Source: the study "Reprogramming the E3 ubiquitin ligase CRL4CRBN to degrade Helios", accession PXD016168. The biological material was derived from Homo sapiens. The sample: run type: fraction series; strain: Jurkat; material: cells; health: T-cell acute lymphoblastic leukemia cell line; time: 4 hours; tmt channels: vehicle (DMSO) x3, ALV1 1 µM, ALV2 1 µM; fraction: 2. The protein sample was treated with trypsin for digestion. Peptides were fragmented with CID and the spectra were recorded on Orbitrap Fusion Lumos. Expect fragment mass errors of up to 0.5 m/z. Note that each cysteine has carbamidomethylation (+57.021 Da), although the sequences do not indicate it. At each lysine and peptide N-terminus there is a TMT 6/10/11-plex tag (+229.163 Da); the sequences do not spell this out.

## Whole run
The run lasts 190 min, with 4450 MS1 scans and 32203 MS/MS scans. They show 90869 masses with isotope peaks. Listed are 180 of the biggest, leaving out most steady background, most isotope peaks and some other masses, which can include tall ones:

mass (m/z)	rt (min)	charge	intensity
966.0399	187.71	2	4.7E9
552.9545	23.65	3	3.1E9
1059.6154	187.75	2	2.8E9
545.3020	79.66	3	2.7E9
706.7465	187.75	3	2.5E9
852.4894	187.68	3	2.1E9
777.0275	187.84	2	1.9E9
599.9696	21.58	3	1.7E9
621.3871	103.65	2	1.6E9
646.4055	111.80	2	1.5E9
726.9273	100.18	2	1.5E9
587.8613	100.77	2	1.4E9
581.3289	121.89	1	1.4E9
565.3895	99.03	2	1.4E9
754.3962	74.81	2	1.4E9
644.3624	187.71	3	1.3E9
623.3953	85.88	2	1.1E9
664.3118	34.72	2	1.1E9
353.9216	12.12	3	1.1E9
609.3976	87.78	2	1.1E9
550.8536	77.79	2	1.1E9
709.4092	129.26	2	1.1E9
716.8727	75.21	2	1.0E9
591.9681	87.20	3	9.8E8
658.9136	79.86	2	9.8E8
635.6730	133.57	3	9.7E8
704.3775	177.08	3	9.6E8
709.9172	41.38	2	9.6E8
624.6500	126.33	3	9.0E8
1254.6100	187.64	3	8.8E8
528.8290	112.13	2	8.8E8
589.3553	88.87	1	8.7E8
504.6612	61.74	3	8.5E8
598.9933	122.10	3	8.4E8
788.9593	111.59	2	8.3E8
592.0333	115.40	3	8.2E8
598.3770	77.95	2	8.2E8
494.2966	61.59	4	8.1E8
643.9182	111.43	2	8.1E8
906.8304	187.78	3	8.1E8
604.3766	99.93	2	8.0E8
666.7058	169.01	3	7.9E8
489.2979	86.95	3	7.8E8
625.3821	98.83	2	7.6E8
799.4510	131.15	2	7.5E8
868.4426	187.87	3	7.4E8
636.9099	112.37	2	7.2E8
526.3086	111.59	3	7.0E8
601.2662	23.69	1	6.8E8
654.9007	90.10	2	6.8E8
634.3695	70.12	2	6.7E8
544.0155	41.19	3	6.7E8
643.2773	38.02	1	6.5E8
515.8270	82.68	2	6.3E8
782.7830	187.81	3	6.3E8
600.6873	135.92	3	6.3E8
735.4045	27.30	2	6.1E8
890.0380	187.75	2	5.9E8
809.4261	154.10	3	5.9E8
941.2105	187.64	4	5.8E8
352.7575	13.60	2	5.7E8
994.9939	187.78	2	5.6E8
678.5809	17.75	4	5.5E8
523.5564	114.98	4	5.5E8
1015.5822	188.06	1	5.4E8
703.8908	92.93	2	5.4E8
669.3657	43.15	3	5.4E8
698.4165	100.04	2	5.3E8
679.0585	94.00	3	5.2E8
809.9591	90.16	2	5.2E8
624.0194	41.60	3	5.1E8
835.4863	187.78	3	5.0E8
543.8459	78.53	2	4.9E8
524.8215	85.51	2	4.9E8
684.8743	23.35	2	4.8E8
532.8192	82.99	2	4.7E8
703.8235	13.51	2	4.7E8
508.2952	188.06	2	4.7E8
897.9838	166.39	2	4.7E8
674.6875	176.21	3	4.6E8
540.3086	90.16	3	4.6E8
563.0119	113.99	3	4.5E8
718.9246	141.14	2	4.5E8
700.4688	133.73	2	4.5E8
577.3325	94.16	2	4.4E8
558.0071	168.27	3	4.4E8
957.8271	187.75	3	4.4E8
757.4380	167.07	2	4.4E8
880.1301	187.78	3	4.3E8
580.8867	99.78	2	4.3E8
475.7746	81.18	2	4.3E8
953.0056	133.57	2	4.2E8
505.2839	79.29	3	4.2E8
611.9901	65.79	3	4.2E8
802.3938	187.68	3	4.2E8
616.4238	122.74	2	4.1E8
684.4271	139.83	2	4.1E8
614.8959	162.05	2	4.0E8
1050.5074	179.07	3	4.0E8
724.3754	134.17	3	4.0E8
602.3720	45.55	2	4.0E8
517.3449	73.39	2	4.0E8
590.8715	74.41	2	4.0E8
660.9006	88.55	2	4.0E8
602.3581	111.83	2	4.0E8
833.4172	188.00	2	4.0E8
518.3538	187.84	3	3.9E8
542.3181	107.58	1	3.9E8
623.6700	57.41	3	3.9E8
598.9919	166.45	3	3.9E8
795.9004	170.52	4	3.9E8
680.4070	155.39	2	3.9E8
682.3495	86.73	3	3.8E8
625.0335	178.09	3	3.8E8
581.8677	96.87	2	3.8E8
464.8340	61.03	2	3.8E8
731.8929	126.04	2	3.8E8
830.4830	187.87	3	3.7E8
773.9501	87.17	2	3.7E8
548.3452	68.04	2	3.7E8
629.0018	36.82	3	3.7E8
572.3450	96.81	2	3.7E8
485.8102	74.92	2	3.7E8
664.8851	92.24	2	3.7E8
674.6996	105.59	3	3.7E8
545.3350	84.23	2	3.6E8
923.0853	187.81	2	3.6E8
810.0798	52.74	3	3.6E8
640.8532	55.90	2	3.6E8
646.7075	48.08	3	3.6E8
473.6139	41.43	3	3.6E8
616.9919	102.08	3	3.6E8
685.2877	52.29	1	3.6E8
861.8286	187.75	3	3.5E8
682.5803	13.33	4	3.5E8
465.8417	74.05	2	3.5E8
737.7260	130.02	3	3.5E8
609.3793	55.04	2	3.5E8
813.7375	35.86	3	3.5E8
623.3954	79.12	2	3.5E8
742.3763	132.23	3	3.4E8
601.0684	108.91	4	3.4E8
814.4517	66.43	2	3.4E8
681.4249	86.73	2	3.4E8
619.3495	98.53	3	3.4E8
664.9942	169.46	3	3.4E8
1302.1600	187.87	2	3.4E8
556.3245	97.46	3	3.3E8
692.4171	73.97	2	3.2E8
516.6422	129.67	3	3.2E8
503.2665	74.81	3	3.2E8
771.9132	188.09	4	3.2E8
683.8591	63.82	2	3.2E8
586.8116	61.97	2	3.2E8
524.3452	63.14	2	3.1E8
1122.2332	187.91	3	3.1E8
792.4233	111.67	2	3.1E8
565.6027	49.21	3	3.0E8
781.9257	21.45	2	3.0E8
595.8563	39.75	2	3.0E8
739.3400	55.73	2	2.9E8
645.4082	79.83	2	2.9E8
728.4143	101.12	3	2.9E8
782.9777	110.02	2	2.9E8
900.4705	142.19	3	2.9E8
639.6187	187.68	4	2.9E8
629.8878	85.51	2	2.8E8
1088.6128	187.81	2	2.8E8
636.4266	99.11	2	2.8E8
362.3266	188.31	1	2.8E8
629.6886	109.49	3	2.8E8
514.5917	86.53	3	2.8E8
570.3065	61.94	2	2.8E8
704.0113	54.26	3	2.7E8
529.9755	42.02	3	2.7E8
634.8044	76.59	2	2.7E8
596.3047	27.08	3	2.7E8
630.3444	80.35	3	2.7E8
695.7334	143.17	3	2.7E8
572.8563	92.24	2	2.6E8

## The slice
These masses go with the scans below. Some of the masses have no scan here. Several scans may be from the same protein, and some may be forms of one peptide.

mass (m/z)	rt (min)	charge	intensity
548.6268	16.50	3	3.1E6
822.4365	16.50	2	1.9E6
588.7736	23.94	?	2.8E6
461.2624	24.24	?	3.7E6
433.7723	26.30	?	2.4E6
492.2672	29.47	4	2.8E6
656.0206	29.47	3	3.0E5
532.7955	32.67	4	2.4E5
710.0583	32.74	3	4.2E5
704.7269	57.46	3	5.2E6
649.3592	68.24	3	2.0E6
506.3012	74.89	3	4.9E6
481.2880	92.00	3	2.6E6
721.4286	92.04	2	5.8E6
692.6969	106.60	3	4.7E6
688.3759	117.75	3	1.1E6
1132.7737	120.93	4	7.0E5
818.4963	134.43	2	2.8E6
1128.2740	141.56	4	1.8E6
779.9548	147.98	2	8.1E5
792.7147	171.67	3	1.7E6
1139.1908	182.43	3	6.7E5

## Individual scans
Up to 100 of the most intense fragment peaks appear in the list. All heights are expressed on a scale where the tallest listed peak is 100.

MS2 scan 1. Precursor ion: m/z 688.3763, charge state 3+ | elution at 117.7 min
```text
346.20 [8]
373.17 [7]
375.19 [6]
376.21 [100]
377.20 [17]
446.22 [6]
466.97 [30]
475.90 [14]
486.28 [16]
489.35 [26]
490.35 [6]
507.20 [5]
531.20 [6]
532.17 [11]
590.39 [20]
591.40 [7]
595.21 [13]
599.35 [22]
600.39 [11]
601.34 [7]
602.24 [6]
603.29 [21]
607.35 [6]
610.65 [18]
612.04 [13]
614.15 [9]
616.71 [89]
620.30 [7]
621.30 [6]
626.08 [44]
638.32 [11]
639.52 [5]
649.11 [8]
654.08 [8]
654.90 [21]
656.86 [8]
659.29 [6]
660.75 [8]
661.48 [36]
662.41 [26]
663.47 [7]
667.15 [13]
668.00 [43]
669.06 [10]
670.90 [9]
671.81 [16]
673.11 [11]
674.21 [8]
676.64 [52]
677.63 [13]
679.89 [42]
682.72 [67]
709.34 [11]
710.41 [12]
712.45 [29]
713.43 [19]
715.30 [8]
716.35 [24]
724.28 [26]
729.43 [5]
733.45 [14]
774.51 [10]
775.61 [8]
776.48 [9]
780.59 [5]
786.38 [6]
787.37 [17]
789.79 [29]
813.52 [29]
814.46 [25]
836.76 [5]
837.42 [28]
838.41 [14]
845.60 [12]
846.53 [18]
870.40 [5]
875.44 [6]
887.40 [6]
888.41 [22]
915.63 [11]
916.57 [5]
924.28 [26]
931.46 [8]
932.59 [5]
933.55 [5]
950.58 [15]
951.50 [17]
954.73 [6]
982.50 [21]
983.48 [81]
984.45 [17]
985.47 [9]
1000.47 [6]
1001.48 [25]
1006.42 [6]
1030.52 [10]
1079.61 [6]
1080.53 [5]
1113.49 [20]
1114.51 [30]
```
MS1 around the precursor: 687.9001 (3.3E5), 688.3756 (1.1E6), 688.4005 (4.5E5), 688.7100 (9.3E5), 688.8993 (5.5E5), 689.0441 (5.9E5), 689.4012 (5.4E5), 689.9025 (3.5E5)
Candidate: GSYTAQFEHTILLRPT, secure
Source protein: Methionine aminopeptidase 2 (METAP2, P50579)
Labelled peaks:
- b14+++ or b9-H2O++, 616.71
- precursor-H2O+++, 682.72
- b10++, 676.64
- b9++, 626.08
- y8-H2O++, 466.97
- y6, 712.45
- y7, 813.52
- b6, 837.42
- b14++, 924.28
- y5, 599.35
- b8, 1113.49
- y4, 486.28
- y8, 950.58
- y8++, 475.90
- b6 isotope, 838.41
- y14++, 845.60
- b4, 638.32
- y5 isotope, 600.39
- b5, 709.34
- y10++, 614.15
- a2, 346.20
- y3, 373.17
- b4-H2O, 620.30
- y9, 1079.61
- b4 isotope, 639.52

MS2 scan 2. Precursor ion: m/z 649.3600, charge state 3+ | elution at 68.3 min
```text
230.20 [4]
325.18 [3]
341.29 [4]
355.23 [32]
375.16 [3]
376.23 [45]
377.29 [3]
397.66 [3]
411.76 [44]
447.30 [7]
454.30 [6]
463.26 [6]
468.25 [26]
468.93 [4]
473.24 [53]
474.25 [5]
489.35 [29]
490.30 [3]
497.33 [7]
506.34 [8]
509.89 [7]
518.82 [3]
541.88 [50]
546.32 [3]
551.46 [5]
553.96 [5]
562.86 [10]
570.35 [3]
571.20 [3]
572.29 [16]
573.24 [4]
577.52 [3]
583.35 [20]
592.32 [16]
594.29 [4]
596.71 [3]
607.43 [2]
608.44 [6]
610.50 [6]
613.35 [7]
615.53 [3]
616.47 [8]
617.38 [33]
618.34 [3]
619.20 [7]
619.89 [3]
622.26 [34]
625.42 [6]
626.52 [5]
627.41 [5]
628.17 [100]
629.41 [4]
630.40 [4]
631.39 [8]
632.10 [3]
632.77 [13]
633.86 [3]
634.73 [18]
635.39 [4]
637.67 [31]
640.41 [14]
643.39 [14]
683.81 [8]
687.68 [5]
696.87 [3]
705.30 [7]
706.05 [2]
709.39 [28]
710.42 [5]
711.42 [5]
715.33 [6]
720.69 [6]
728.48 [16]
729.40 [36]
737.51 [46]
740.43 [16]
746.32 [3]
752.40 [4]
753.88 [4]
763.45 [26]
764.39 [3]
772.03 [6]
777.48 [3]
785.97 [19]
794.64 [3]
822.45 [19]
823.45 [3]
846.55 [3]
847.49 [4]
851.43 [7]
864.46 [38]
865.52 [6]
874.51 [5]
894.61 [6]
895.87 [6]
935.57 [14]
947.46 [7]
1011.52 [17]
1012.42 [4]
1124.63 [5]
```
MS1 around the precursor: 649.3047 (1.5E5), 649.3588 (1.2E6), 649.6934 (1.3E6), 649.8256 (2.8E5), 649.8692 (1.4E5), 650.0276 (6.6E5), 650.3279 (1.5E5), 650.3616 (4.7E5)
Candidate: QDVHLLM[+15.9949]TNCIK, secure
Source protein: AP-1 complex subunit gamma-1 (AP1G1, O43747)
Labelled peaks:
- b2, 473.24
- b7++, 541.88
- y10++, 737.51
- y1, 376.23
- b5++, 411.76
- y5, 864.46
- b10++, 729.40
- b4++, 355.23
- y2, 489.35
- b4, 709.39
- b6++, 468.25
- y4, 763.45
- b8-H2O++, 583.35
- b11++ or y11-H2O++, 785.97
- b5, 822.45
- y6, 1011.52
- b8++, 592.32
- b3, 572.29
- y10-H2O++, 728.48
- b6, 935.57
- precursor-H2O+++, 643.39
- b9-H2O++, 640.41
- y7++, 562.86
- y3-H2O, 631.39
- y6++, 506.34
- y5 isotope, 865.52
- y7, 1124.63
- b4 isotope, 710.42
- b2 isotope, 474.25
- y6 isotope, 1012.42
- y5-NH3, 847.49
- b3 isotope, 573.24
- y1 isotope, 377.29
- b5 isotope, 823.45
- y4 isotope, 764.39
- y2 isotope, 490.30

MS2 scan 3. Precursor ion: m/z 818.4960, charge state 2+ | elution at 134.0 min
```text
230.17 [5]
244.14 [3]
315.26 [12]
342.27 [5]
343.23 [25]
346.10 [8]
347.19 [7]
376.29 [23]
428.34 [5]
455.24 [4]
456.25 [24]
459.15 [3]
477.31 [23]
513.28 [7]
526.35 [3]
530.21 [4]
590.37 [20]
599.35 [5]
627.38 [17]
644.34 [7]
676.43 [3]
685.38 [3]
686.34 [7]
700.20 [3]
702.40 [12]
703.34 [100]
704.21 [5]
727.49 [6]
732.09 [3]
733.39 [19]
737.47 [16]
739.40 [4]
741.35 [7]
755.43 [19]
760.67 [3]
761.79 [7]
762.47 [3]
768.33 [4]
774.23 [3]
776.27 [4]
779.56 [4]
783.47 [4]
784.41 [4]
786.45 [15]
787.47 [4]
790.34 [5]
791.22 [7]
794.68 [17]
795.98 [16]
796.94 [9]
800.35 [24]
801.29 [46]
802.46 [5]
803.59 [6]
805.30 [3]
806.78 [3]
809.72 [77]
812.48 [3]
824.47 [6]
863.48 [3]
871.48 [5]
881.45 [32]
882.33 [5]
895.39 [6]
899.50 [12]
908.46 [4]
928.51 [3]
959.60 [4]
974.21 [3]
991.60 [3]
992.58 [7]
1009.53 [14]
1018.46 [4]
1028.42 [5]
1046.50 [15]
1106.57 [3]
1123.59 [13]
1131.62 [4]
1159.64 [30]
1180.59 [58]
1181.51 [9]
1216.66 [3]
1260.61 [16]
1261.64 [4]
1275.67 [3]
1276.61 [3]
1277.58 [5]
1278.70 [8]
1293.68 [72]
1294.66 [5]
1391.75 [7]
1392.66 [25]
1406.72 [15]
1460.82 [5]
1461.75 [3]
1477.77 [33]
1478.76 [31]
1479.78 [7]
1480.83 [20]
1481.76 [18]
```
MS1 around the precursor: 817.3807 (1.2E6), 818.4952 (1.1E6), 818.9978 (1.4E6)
Candidate: ILGNQGSFLTK, secure
Source protein: T-cell surface glycoprotein CD4 (CD4, P01730)
Labelled peaks:
- precursor-H2O++, 809.72
- y10, 1293.68
- y9, 1180.59
- y6, 881.45
- b9, 1159.64
- b1, 343.23
- b2, 456.25
- y1, 376.29
- y2, 477.31
- y3, 590.37
- b5, 755.43
- b4, 627.38
- b10, 1260.61
- y4, 737.47
- b8, 1046.50
- y7, 1009.53
- y8, 1123.59
- a1, 315.26
- b7, 899.50
- y9 isotope, 1181.51
- y7-NH3, 992.58
- b3, 513.28
- y5, 824.47
- y10 isotope, 1294.66
- y6 isotope, 882.33
- a2, 428.34
- a7, 871.48
- a4, 599.35
- a6, 784.41
- a9, 1131.62
- b10 isotope, 1261.64
- b6, 812.48
- y10-NH3, 1276.61
- y8-NH3, 1106.57
- y7-H2O, 991.60
- y6-H2O, 863.48
- y10-H2O, 1275.67

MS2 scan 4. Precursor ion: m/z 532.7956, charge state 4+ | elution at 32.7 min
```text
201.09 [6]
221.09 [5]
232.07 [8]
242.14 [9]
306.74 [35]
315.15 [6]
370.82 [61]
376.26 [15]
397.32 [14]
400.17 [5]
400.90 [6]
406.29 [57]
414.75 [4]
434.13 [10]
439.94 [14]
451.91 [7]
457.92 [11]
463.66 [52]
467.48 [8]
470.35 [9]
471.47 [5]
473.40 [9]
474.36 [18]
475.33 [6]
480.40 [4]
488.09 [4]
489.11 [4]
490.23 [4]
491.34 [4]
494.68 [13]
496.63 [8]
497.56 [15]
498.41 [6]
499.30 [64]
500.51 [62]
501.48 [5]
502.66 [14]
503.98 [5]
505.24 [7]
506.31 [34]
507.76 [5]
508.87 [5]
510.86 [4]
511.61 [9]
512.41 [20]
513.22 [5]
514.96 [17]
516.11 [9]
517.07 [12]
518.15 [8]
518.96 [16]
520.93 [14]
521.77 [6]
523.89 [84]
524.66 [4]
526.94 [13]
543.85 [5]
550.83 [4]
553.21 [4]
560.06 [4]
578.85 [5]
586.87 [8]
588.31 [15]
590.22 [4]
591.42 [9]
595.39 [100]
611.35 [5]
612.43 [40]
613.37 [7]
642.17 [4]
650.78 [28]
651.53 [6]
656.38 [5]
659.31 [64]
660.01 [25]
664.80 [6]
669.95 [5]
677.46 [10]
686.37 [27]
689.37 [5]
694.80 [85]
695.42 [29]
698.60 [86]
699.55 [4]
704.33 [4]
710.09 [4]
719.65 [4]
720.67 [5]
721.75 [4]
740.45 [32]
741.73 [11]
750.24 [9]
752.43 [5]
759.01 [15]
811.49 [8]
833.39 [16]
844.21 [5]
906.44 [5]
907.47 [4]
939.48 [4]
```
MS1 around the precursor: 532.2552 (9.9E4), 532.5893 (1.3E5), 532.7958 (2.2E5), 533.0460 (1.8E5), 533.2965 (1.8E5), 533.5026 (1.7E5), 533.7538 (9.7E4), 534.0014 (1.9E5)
Candidate: AVVLQAQNQM[+15.9949]SEAHK, secure
Source protein: Anaphase-promoting complex subunit 5 (ANAPC5, Q9UJX4)
Labelled peaks:
- y8++, 595.39
- y10++, 694.80
- b3, 499.30
- y9++, 659.31
- y10+++, 463.66
- b4, 612.43
- y11+++, 506.31
- b5, 740.45
- y6++, 474.36
- y11++, 759.01
- y1, 376.26
- b9++, 591.42
- b7++, 470.35
- b6, 811.49
- b4 isotope, 613.37
- b2, 400.17
- b7, 939.48

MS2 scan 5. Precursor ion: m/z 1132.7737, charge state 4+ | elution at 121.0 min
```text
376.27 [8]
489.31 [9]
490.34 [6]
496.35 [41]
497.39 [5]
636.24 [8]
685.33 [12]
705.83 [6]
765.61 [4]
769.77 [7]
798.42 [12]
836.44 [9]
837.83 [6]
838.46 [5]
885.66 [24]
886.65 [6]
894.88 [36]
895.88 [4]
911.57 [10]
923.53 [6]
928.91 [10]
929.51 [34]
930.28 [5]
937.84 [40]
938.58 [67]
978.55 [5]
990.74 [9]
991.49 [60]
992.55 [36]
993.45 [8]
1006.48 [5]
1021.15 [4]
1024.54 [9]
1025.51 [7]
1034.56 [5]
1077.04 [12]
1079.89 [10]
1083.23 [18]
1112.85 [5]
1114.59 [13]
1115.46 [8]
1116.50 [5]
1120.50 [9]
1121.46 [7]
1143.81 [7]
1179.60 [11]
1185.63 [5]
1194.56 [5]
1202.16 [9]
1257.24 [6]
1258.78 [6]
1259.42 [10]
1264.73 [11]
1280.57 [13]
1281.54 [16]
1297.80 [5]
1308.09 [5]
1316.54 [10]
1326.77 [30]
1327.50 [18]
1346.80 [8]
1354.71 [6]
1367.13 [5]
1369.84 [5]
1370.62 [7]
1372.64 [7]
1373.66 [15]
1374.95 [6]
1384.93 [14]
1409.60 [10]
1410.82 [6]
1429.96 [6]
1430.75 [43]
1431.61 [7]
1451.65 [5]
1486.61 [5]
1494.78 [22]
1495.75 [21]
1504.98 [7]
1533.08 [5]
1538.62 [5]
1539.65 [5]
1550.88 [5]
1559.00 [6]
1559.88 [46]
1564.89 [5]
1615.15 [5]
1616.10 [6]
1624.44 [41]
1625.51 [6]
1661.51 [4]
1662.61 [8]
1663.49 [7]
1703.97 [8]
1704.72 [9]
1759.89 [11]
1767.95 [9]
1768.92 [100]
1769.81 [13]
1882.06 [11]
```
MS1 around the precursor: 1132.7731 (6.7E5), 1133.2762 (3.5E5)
Candidate: QDTYVSTPSEIHSLSPGEQTEDDLEEECEPEEM[+15.9949]LK picked at isotope +2, probable
Source protein: WD repeat-containing protein 62 (WDR62, O43379)
Labelled peaks:
- y6, 991.49
- y6++, 496.35
- b15++, 937.84
- y6 isotope, 992.55
- y20++, 1326.77
- b25++, 1494.78
- b23++, 1373.66
- y8, 1280.57
- b22++, 1316.54
- b18++, 1079.89
- y9, 1409.60
- b7, 1024.54
- y7, 1120.50
- y2, 489.31
- b5, 836.44
- y29+++, 1202.16
- y3, 636.24
- y1, 376.27
- y10++, 769.77
- b19++, 1143.81
- b7 isotope, 1025.51
- b21++, 1258.78
- b6, 923.53

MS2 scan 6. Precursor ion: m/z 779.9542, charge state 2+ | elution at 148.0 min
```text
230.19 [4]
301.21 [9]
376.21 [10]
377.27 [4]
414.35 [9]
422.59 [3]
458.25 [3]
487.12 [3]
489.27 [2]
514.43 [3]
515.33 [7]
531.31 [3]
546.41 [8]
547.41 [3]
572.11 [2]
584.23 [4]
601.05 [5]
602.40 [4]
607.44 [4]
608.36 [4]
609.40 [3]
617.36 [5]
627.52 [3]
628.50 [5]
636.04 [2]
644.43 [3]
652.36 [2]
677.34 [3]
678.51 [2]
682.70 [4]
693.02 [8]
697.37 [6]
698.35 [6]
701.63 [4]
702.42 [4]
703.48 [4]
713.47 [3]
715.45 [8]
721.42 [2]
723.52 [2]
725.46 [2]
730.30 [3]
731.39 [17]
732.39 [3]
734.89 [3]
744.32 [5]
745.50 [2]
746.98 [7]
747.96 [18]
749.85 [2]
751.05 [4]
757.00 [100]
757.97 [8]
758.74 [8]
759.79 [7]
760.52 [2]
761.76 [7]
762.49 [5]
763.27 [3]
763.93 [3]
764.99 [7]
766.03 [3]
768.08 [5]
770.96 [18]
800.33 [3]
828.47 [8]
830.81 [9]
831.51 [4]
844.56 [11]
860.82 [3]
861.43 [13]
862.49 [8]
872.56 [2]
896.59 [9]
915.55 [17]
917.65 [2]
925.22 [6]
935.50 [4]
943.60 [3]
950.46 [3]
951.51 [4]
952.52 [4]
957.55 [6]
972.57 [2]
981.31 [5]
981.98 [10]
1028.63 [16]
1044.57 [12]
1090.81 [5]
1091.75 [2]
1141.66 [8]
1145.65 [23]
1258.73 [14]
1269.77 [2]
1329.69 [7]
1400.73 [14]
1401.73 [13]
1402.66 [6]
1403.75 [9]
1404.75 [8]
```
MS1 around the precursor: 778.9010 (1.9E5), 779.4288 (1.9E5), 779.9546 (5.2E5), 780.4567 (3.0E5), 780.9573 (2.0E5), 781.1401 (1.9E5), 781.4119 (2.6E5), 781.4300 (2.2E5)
Candidate: ALTSEIALLQS[+27.9949]R, probable
Source protein: Dolichyl-diphosphooligosaccharide--protein glycosyltransferase subunit 1 (RPN1, P04843)
Labelled peaks:
- y10, 1145.65
- precursor-H2O++, 770.96
- b7, 915.55
- b5, 731.39
- b8, 1028.63
- y11, 1258.73
- y9, 1044.57
- b6, 844.56
- b1, 301.21
- b2, 414.35
- y7, 828.47
- y6, 715.45
- b9, 1141.66
- b3, 515.33
- y6-NH3, 698.35
- y8, 957.55
- y6-H2O, 697.37
- b4, 602.40
- b5 isotope, 732.39
- y4, 531.31
- y5, 644.43
- b5-H2O, 713.47
- b10, 1269.77

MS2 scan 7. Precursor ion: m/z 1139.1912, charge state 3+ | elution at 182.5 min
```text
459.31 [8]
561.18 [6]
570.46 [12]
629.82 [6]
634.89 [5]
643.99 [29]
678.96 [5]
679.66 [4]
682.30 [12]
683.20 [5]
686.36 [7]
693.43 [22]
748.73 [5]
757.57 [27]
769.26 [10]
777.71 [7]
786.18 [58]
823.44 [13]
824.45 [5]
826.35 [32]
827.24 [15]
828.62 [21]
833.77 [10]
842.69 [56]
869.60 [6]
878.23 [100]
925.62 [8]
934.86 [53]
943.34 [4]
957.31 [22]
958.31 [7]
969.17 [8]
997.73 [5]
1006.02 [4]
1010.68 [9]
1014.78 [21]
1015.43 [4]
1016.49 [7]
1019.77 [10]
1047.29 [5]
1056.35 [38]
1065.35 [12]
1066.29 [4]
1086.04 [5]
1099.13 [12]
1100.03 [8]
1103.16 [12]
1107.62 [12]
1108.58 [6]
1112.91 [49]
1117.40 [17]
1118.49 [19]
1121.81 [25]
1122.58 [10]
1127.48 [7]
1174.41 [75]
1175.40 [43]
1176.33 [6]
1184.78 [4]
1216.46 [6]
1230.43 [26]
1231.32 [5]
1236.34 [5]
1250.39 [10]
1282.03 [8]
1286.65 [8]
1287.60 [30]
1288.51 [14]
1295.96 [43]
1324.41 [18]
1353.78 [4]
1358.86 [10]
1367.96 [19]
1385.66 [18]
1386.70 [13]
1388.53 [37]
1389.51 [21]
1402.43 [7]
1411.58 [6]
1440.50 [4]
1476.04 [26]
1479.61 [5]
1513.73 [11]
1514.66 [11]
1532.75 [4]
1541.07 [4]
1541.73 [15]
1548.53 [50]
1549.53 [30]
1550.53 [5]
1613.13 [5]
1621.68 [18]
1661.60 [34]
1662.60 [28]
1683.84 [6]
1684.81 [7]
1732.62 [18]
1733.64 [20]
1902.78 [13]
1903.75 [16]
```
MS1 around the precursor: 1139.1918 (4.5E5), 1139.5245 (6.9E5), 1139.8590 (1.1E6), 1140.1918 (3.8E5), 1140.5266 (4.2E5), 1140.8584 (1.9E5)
Candidate: NDLNHSTQFVQGLALCTLGCMGSSEMCR, secure
Source protein: AP-1 complex subunit gamma-1 (AP1G1, O43747)
Labelled peaks:
- b14++, 878.23
- y10, 1174.41
- b12++, 786.18
- b13++, 842.69
- b15++, 934.86
- y13, 1548.53
- y10 isotope, 1175.40
- b21++, 1295.96
- y12, 1388.53
- y14, 1661.60
- y7, 826.35
- y11, 1287.60
- y13 isotope, 1549.53
- b9++, 643.99
- y14 isotope, 1662.60
- b11++, 757.57
- b25++, 1476.04
- b20++, 1230.43
- b18++, 1121.81
- b10++, 693.43
- y8, 957.31
- b16++, 1014.78
- y12 isotope, 1389.51
- y15 isotope, 1733.64
- b23++, 1367.96
- b22++, 1324.41
- y15, 1732.62
- b27++, 1621.68
- b10, 1385.66
- y9, 1117.40
- y17 isotope, 1903.75
- y7 isotope, 827.24
- y11 isotope, 1288.51
- b5, 823.44
- y17, 1902.78
- b10 isotope, 1386.70
- b8++, 570.46
- b17++ or y19++, 1065.35
- y5, 682.30
- b11 isotope, 1514.66
- b11, 1513.73
- y6, 769.26
- b23-H2O++, 1358.86
- b15-H2O++, 925.62
- b2, 459.31
- b9, 1286.65
- y8 isotope, 958.31
- b4, 686.36
- b13 isotope, 1684.81
- b13, 1683.84
- y26++, 1479.61
- b5 isotope, 824.45
- y5 isotope, 683.20

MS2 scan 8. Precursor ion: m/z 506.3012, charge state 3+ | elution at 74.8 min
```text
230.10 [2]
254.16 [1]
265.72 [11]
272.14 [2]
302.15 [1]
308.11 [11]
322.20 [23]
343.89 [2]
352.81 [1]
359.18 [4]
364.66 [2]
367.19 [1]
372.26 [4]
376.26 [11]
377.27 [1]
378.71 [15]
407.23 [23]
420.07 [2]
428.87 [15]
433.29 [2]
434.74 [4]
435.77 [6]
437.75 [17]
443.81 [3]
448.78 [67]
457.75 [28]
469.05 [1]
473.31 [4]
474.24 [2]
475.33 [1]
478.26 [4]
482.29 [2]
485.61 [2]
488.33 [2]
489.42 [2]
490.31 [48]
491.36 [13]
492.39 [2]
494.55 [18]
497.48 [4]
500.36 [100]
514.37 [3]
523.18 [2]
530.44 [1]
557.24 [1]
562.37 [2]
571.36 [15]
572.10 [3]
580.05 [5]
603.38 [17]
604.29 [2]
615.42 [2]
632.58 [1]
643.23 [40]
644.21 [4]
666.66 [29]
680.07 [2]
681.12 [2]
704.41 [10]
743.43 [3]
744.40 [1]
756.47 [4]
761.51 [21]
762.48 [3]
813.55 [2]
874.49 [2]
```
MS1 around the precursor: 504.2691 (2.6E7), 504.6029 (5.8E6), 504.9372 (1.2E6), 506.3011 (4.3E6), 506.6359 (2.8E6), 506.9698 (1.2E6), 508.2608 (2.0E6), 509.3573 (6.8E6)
Candidate: EFHLGTLNK, secure
Source protein: DDB1- and CUL4-associated factor 12 (DCAF12, Q5T6F0)
Labelled peaks:
- precursor-H2O+++, 500.36
- b6-H2O++, 448.78
- y2, 490.31
- b3, 643.23
- b6++, 457.75
- b3++, 322.20
- b5++, 407.23
- y5, 761.51
- y3, 603.38
- y6++, 437.75
- b4++, 378.71
- y6-H2O++, 428.87
- y2 isotope, 491.36
- y1, 376.26
- y4, 704.41
- y8++, 580.05
- b3 isotope, 644.21
- b4, 756.47
- a2, 478.26
- b1, 359.18
- y2-NH3, 473.31
- y5-H2O++, 372.26
- b7++, 514.37
- y5 isotope, 762.48
- y5-H2O, 743.43
- y6, 874.49
- y3 isotope, 604.29
- y2-NH3 isotope, 474.24
- y5-H2O isotope, 744.40
- y1 isotope, 377.27

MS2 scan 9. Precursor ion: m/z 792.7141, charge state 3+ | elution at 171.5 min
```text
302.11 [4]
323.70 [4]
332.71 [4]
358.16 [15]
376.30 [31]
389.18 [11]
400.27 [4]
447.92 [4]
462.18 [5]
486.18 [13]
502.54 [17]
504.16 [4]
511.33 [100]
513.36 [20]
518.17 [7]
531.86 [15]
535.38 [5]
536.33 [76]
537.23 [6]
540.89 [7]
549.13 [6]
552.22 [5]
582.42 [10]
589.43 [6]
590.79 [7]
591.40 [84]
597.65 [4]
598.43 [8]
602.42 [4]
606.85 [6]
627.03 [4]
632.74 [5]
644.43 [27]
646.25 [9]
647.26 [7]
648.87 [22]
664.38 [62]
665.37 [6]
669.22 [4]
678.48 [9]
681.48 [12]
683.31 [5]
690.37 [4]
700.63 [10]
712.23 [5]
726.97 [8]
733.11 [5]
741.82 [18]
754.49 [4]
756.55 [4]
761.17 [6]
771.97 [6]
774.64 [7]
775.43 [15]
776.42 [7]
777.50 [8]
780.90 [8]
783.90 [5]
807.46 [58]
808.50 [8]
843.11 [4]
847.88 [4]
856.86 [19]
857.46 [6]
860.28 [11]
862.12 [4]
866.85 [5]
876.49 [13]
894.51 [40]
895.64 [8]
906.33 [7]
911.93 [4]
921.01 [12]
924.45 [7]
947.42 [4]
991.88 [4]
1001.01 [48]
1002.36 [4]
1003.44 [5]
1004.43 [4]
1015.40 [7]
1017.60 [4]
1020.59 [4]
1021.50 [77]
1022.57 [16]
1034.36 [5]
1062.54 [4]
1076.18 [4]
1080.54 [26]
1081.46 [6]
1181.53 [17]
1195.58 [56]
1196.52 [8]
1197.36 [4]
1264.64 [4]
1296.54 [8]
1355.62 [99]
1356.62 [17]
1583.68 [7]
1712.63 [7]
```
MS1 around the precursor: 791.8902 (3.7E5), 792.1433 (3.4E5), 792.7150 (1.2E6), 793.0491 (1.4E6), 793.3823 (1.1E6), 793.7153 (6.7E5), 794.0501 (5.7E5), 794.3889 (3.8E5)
Candidate: GLIMYSWDCPMEQCK, secure
Source protein: Lymphocyte function-associated antigen 3 (CD58, P19256)
Labelled peaks:
- y6++, 511.33
- b9, 1355.62
- y7++, 591.40
- y6, 1021.50
- y2, 536.33
- y3, 664.38
- b5, 807.46
- b8, 1195.58
- b14++, 1001.01
- b6, 894.51
- y1, 376.30
- b4, 644.43
- b7, 1080.54
- y8++, 648.87
- b3, 513.36
- b12++, 856.86
- y9++, 741.82
- b9 isotope, 1356.62
- y7, 1181.53
- y6 isotope, 1022.57
- b7-H2O++, 531.86
- y4-H2O, 775.43
- b6-H2O, 876.49
- b13++, 921.01
- y7-H2O++, 582.42
- b9++, 678.48
- b8 isotope, 1196.52
- y8, 1296.54
- b8++, 598.43
- b10++, 726.97
- b6 isotope, 895.64
- b5 isotope, 808.50
- y5, 924.45
- b7++, 540.89
- b11, 1583.68
- b7 isotope, 1081.46
- y3 isotope, 665.37
- y2 isotope, 537.23
- y11++, 866.85
- b7-H2O, 1062.54
- b2, 400.27
- b14-H2O++, 991.88
- b13-H2O++, 911.93
- b12-H2O++, 847.88
- y3++, 332.71

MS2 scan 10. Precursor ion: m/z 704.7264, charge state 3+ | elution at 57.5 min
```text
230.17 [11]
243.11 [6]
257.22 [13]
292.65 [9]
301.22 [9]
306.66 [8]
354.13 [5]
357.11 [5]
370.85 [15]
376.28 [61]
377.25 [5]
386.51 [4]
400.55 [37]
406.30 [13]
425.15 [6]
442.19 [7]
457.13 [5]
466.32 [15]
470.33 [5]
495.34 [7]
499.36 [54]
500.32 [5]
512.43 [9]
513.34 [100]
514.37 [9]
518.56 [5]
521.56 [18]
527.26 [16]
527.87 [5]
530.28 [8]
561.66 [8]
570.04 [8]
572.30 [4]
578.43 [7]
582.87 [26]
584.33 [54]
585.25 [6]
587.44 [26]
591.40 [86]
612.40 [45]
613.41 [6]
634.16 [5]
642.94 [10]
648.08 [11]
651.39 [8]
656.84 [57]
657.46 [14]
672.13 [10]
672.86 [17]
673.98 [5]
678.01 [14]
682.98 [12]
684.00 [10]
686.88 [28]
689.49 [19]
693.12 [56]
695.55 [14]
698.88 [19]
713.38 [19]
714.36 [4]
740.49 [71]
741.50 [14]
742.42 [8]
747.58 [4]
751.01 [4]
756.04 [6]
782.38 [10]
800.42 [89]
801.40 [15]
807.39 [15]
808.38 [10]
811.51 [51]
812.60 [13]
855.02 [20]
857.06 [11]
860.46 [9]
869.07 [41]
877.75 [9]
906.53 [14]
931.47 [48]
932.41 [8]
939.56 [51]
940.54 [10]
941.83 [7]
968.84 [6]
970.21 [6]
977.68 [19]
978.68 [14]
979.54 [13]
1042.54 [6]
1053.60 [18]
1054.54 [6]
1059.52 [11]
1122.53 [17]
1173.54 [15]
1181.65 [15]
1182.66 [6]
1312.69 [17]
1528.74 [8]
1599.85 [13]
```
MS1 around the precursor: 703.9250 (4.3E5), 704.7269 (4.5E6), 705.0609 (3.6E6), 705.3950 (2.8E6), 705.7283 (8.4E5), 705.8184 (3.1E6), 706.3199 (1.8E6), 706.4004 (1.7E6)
Relative to scan 4, the neutral mass is about 16.00 Da lighter. The peaks in common include that scan's b3, b4, b5, b6, b7, b7++, b9++ and y1. Moved by the same mass, divided by the ion's charge: scan 4's y6++ to 466.32, y8++ to 587.44, y9++ to 651.39, y10++ to 686.88, y11++ to 751.01.
Candidate: AVVLQAQNQMSEAHK, secure
Source protein: Anaphase-promoting complex subunit 5 (ANAPC5, Q9UJX4)
Labelled peaks:
- y2, 513.34
- y5, 800.42
- b9++, 591.40
- b5, 740.49
- y1, 376.28
- b10++, 656.84
- b3, 499.36
- y3, 584.33
- b6, 811.51
- b7, 939.56
- y6, 931.47
- b4, 612.40
- b14++, 869.07
- y10++, 686.88
- y8++, 587.44
- precursor-H2O+++, 698.88
- y4, 713.38
- b8, 1053.60
- b10, 1312.69
- b8++, 527.26
- y6++, 466.32
- b5++, 370.85
- b9, 1181.65
- y5 isotope, 801.40
- y12++, 807.39
- y8, 1173.54
- y10-H2O++, 678.01
- b5 isotope, 741.50
- y14++, 906.53
- b6 isotope, 812.60
- b13, 1599.85
- y2++, 257.22
- y13++, 857.06
- b10-H2O++, 648.08
- y7, 1059.52
- y5-H2O, 782.38
- b7 isotope, 940.54
- b1, 301.22
- y3++, 292.65
- y2 isotope, 514.37
- y9++, 651.39
- y6 isotope, 932.41
- b12, 1528.74
- y7++, 530.28
- y2-H2O, 495.34
- y8-H2O++, 578.43
- b8 isotope, 1054.54
- b4 isotope, 613.41
- b12-H2O++, 756.04
- y3 isotope, 585.25
- y7-NH3, 1042.54
- b9 isotope, 1182.66
- y4++, 357.11
- b3 isotope, 500.32
- b7++, 470.33
- y1 isotope, 377.25
- y4 isotope, 714.36
- y11++, 751.01

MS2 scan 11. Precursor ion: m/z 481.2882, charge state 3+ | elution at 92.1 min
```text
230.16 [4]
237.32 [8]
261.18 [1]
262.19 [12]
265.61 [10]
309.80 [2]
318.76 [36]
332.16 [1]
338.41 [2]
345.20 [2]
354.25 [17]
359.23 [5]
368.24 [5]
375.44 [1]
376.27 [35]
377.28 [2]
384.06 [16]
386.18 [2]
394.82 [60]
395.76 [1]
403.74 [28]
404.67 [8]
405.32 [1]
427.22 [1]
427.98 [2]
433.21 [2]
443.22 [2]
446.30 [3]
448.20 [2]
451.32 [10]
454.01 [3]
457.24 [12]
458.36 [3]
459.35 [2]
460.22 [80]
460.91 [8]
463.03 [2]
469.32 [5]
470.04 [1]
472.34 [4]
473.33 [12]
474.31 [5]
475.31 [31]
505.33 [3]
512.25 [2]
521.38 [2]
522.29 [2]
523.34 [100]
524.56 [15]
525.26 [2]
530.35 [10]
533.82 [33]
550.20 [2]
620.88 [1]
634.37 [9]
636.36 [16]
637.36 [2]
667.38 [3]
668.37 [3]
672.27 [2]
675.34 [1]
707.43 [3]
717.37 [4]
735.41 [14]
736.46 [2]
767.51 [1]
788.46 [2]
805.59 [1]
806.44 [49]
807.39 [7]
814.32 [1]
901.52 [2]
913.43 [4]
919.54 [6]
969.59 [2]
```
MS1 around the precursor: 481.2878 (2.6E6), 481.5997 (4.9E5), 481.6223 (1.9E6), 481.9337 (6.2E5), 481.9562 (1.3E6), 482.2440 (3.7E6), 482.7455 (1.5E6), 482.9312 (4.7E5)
Candidate: GYALTAIM[+15.9949]K, probable; else GYALTALM[+15.9949]K, outside chance
The sequence fits with Ile and with Leu.
Source protein: AP-1 complex subunit gamma-1 (AP1G1, O43747) (or a close relative)
Labelled peaks, taking the likeliest candidate:
- y2, 523.34
- b7++, 460.22
- b6-H2O++, 394.82
- b6, 806.44
- y3++, 318.76
- y1, 376.27
- b8++, 533.82
- precursor-H2O+++, 475.31
- b6++, 403.74
- y4++, 354.25
- y3, 636.36
- b5, 735.41
- y2++, 262.19
- b7-H2O++, 451.32
- b4, 634.37
- b6 isotope, 807.39
- b7, 919.54
- b5++, 368.24
- b5-H2O, 717.37
- y4, 707.43
- y2-H2O, 505.33
- b6-H2O, 788.46
- b5 isotope, 736.46
- y3 isotope, 637.36
- y1 isotope, 377.28

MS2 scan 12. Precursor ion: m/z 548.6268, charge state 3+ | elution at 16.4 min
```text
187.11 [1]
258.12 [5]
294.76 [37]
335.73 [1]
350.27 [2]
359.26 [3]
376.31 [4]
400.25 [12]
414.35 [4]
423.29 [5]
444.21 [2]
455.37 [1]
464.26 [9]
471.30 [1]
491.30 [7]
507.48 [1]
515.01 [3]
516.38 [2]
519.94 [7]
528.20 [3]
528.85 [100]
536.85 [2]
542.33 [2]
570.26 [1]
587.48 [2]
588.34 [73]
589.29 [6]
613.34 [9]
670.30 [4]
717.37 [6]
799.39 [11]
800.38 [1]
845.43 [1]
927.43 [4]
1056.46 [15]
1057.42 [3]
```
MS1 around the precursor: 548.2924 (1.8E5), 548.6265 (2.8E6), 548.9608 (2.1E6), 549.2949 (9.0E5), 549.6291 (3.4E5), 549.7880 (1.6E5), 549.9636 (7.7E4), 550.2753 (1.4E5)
Candidate: GPSAAGEQEPDK, secure
Source protein: Methionine aminopeptidase 2 (METAP2, P50579)
Labelled peaks:
- b9++, 528.85
- y3, 588.34
- y3++, 294.76
- b9, 1056.46
- b7++, 400.25
- b7, 799.39
- b5, 613.34
- b8++, 464.26
- b9-H2O++, 519.94
- y2, 491.30
- y4, 717.37
- y3 isotope, 589.29
- y5++, 423.29
- y1, 376.31
- b8, 927.43
- b9 isotope, 1057.42
- b4, 542.33
- y7++, 516.38
- y5, 845.43
- b7 isotope, 800.38
- b3, 471.30

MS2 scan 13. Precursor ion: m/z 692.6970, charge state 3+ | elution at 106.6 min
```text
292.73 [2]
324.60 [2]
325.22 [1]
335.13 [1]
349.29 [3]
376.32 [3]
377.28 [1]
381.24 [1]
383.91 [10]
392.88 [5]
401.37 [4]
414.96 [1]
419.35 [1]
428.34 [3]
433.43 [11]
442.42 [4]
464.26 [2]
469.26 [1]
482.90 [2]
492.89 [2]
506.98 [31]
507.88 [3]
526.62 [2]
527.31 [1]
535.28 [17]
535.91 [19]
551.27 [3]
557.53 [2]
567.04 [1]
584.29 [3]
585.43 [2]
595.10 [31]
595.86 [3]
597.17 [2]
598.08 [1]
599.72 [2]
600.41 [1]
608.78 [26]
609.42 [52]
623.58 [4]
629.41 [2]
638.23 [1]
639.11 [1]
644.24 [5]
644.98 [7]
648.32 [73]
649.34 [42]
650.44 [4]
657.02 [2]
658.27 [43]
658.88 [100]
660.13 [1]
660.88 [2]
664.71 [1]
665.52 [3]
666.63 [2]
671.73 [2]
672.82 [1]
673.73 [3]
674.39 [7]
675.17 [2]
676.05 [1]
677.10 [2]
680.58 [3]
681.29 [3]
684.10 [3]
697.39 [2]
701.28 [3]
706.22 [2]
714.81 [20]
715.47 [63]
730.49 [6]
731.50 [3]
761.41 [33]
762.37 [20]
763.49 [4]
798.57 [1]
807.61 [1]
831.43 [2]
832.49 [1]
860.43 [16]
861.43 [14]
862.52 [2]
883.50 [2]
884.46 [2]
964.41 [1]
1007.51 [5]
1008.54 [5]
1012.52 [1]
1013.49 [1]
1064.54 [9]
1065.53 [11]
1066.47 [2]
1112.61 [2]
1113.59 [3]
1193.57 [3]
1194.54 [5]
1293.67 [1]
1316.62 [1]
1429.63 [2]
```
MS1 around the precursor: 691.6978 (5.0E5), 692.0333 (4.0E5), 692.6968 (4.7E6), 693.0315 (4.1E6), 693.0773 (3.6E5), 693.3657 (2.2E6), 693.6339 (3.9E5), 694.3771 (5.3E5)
Candidate: CHGLSVEGFVLPSSTTR, secure
Source protein: Phosphorylase b kinase regulatory subunit alpha, skeletal muscle isoform (PHKA1, P46020)
Labelled peaks:
- y6, 648.32
- b10++, 658.27
- y7, 761.41
- b7++, 506.98
- b9++, 608.78
- b11++, 714.81
- y7 isotope, 762.37
- b8++, 535.28
- y8, 860.43
- b6-H2O++, 433.43
- b5-H2O++, 383.91
- y10, 1064.54
- b5++, 392.88
- y9, 1007.51
- b6++, 442.42
- b4++, 349.29
- b3, 584.29
- y11, 1193.57
- y5, 551.27
- b3++, 292.73

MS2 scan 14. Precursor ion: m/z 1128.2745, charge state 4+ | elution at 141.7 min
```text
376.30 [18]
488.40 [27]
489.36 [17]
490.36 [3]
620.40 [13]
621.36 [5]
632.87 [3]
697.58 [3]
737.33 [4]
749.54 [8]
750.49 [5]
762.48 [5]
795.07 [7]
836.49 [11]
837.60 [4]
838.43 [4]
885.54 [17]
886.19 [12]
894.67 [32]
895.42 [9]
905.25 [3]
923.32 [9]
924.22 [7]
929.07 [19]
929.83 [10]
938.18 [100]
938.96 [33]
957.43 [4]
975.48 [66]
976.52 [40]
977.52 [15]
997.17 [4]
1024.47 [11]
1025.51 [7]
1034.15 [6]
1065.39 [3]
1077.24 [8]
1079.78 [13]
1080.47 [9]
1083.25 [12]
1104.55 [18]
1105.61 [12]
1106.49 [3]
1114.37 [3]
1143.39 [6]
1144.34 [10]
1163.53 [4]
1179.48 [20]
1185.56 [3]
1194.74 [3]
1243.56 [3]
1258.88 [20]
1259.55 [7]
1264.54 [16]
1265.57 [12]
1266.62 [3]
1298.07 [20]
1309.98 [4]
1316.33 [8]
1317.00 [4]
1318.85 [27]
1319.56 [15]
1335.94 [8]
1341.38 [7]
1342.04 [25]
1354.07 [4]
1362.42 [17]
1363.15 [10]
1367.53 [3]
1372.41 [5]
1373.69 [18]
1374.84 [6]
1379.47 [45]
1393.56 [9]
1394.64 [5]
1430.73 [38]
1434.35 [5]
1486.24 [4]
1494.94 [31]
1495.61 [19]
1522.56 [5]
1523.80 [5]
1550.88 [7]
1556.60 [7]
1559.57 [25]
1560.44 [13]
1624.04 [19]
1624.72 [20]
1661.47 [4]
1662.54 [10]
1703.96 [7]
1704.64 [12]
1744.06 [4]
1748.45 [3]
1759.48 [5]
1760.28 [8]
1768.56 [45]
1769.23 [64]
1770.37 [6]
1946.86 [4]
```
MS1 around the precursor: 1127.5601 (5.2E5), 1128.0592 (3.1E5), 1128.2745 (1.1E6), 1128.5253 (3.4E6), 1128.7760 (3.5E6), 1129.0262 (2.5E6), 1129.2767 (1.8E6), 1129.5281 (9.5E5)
Candidate: QDTYVSTPSEIHSLSPGEQTEDDLEEECEPEEMLK, secure
Source protein: WD repeat-containing protein 62 (WDR62, O43379)
Labelled peaks:
- b15++, 938.18
- y6, 975.48
- b29++, 1768.56
- y6 isotope, 976.52
- b14++, 894.67
- b25++, 1494.94
- y20++, 1318.85
- y6++, 488.40
- b26++, 1559.57
- b21++ or y31+++, 1258.88
- b27++, 1624.04
- b23++, 1373.69
- y1, 376.30
- y7, 1104.55
- y21++, 1362.42
- y8, 1264.54
- b10-H2O, 1319.56
- b18++, 1079.78
- y3, 620.40
- y7 isotope, 1105.61
- y8 isotope, 1265.57
- b7, 1024.47
- b5, 836.49
- a6, 895.42
- b6, 923.32
- y9, 1393.56
- b22++, 1316.33
- y4, 749.54
- b28++, 1703.96
- b7 isotope, 1025.51
- y9 isotope, 1394.64
- y10, 1522.56
- y3 isotope, 621.36
- y4 isotope, 750.49
- y28++, 1744.06
- y6-H2O, 957.43
- b5 isotope, 837.60
- b4, 737.33
- y8++, 632.87

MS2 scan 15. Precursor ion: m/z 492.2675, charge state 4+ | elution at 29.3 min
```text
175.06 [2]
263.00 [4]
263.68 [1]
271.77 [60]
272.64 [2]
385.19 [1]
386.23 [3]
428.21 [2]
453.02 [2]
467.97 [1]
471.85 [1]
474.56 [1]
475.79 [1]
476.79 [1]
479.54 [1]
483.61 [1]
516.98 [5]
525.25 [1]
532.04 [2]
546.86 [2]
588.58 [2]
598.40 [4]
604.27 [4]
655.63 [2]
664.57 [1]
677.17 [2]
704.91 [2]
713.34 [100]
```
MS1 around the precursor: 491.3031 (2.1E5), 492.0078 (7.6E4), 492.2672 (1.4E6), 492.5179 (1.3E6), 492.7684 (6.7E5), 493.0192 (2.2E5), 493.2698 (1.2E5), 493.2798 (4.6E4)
Candidate: REYLLQYNDPNRR, secure
Source protein: NADH dehydrogenase [ubiquinone] 1 beta subcomplex subunit 4 (NDUFB4, O95168)
Labelled peaks:
- b9++, 713.34
- y4++, 271.77
- b6++, 516.98
- b7++, 598.40
- y3-NH3, 428.21
- b8++, 655.63
- y9++, 588.58

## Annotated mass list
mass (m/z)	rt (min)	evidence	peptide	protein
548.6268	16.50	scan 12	GPSAAGEQEPDK	METAP2
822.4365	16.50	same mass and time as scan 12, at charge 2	GPSAAGEQEPDK	METAP2
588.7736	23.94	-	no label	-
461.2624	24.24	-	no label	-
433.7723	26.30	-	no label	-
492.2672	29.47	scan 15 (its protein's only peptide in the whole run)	REYLLQYNDPNRR	NDUFB4 (rests on one peptide)
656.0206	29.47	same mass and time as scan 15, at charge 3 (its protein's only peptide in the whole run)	REYLLQYNDPNRR	NDUFB4 (rests on one peptide)
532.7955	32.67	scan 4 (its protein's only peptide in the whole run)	AVVLQAQNQM[+15.9949]SEAHK	ANAPC5 (rests on one peptide)
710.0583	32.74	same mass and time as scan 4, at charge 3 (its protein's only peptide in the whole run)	AVVLQAQNQM[+15.9949]SEAHK	ANAPC5 (rests on one peptide)
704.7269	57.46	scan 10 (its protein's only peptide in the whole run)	AVVLQAQNQMSEAHK	ANAPC5 (rests on one peptide)
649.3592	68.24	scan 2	QDVHLLM[+15.9949]TNCIK	AP1G1
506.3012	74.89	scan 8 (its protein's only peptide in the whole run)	EFHLGTLNK	DCAF12 (rests on one peptide)
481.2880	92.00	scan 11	GYALTAIM[+15.9949]K	AP1G1 (or a close relative)
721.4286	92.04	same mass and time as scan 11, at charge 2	GYALTAIM[+15.9949]K	AP1G1 (or a close relative)
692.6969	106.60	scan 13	CHGLSVEGFVLPSSTTR	PHKA1
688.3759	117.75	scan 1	GSYTAQFEHTILLRPT	METAP2
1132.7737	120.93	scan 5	QDTYVSTPSEIHSLSPGEQTEDDLEEECEPEEM[+15.9949]LK picked at isotope +2	WDR62
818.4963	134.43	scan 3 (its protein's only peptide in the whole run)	ILGNQGSFLTK	CD4 (rests on one peptide)
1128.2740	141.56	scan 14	QDTYVSTPSEIHSLSPGEQTEDDLEEECEPEEMLK	WDR62
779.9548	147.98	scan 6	ALTSEIALLQS[+27.9949]R	RPN1
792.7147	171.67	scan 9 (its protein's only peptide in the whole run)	GLIMYSWDCPMEQCK	CD58 (rests on one peptide)
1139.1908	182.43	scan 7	NDLNHSTQFVQGLALCTLGCMGSSEMCR	AP1G1

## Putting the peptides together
- Scans 1 and 12: 2 peptides of Methionine aminopeptidase 2 (METAP2, P50579). These scans cover residues 47-58 and 452-467 of its 478 residues.
- Scans 2, 7 and 11: 3 peptides of AP-1 complex subunit gamma-1 (AP1G1, O43747). These scans cover residues 97-136 and 524-532 of its 822 residues. 1 of the peptides could also come from a close relative.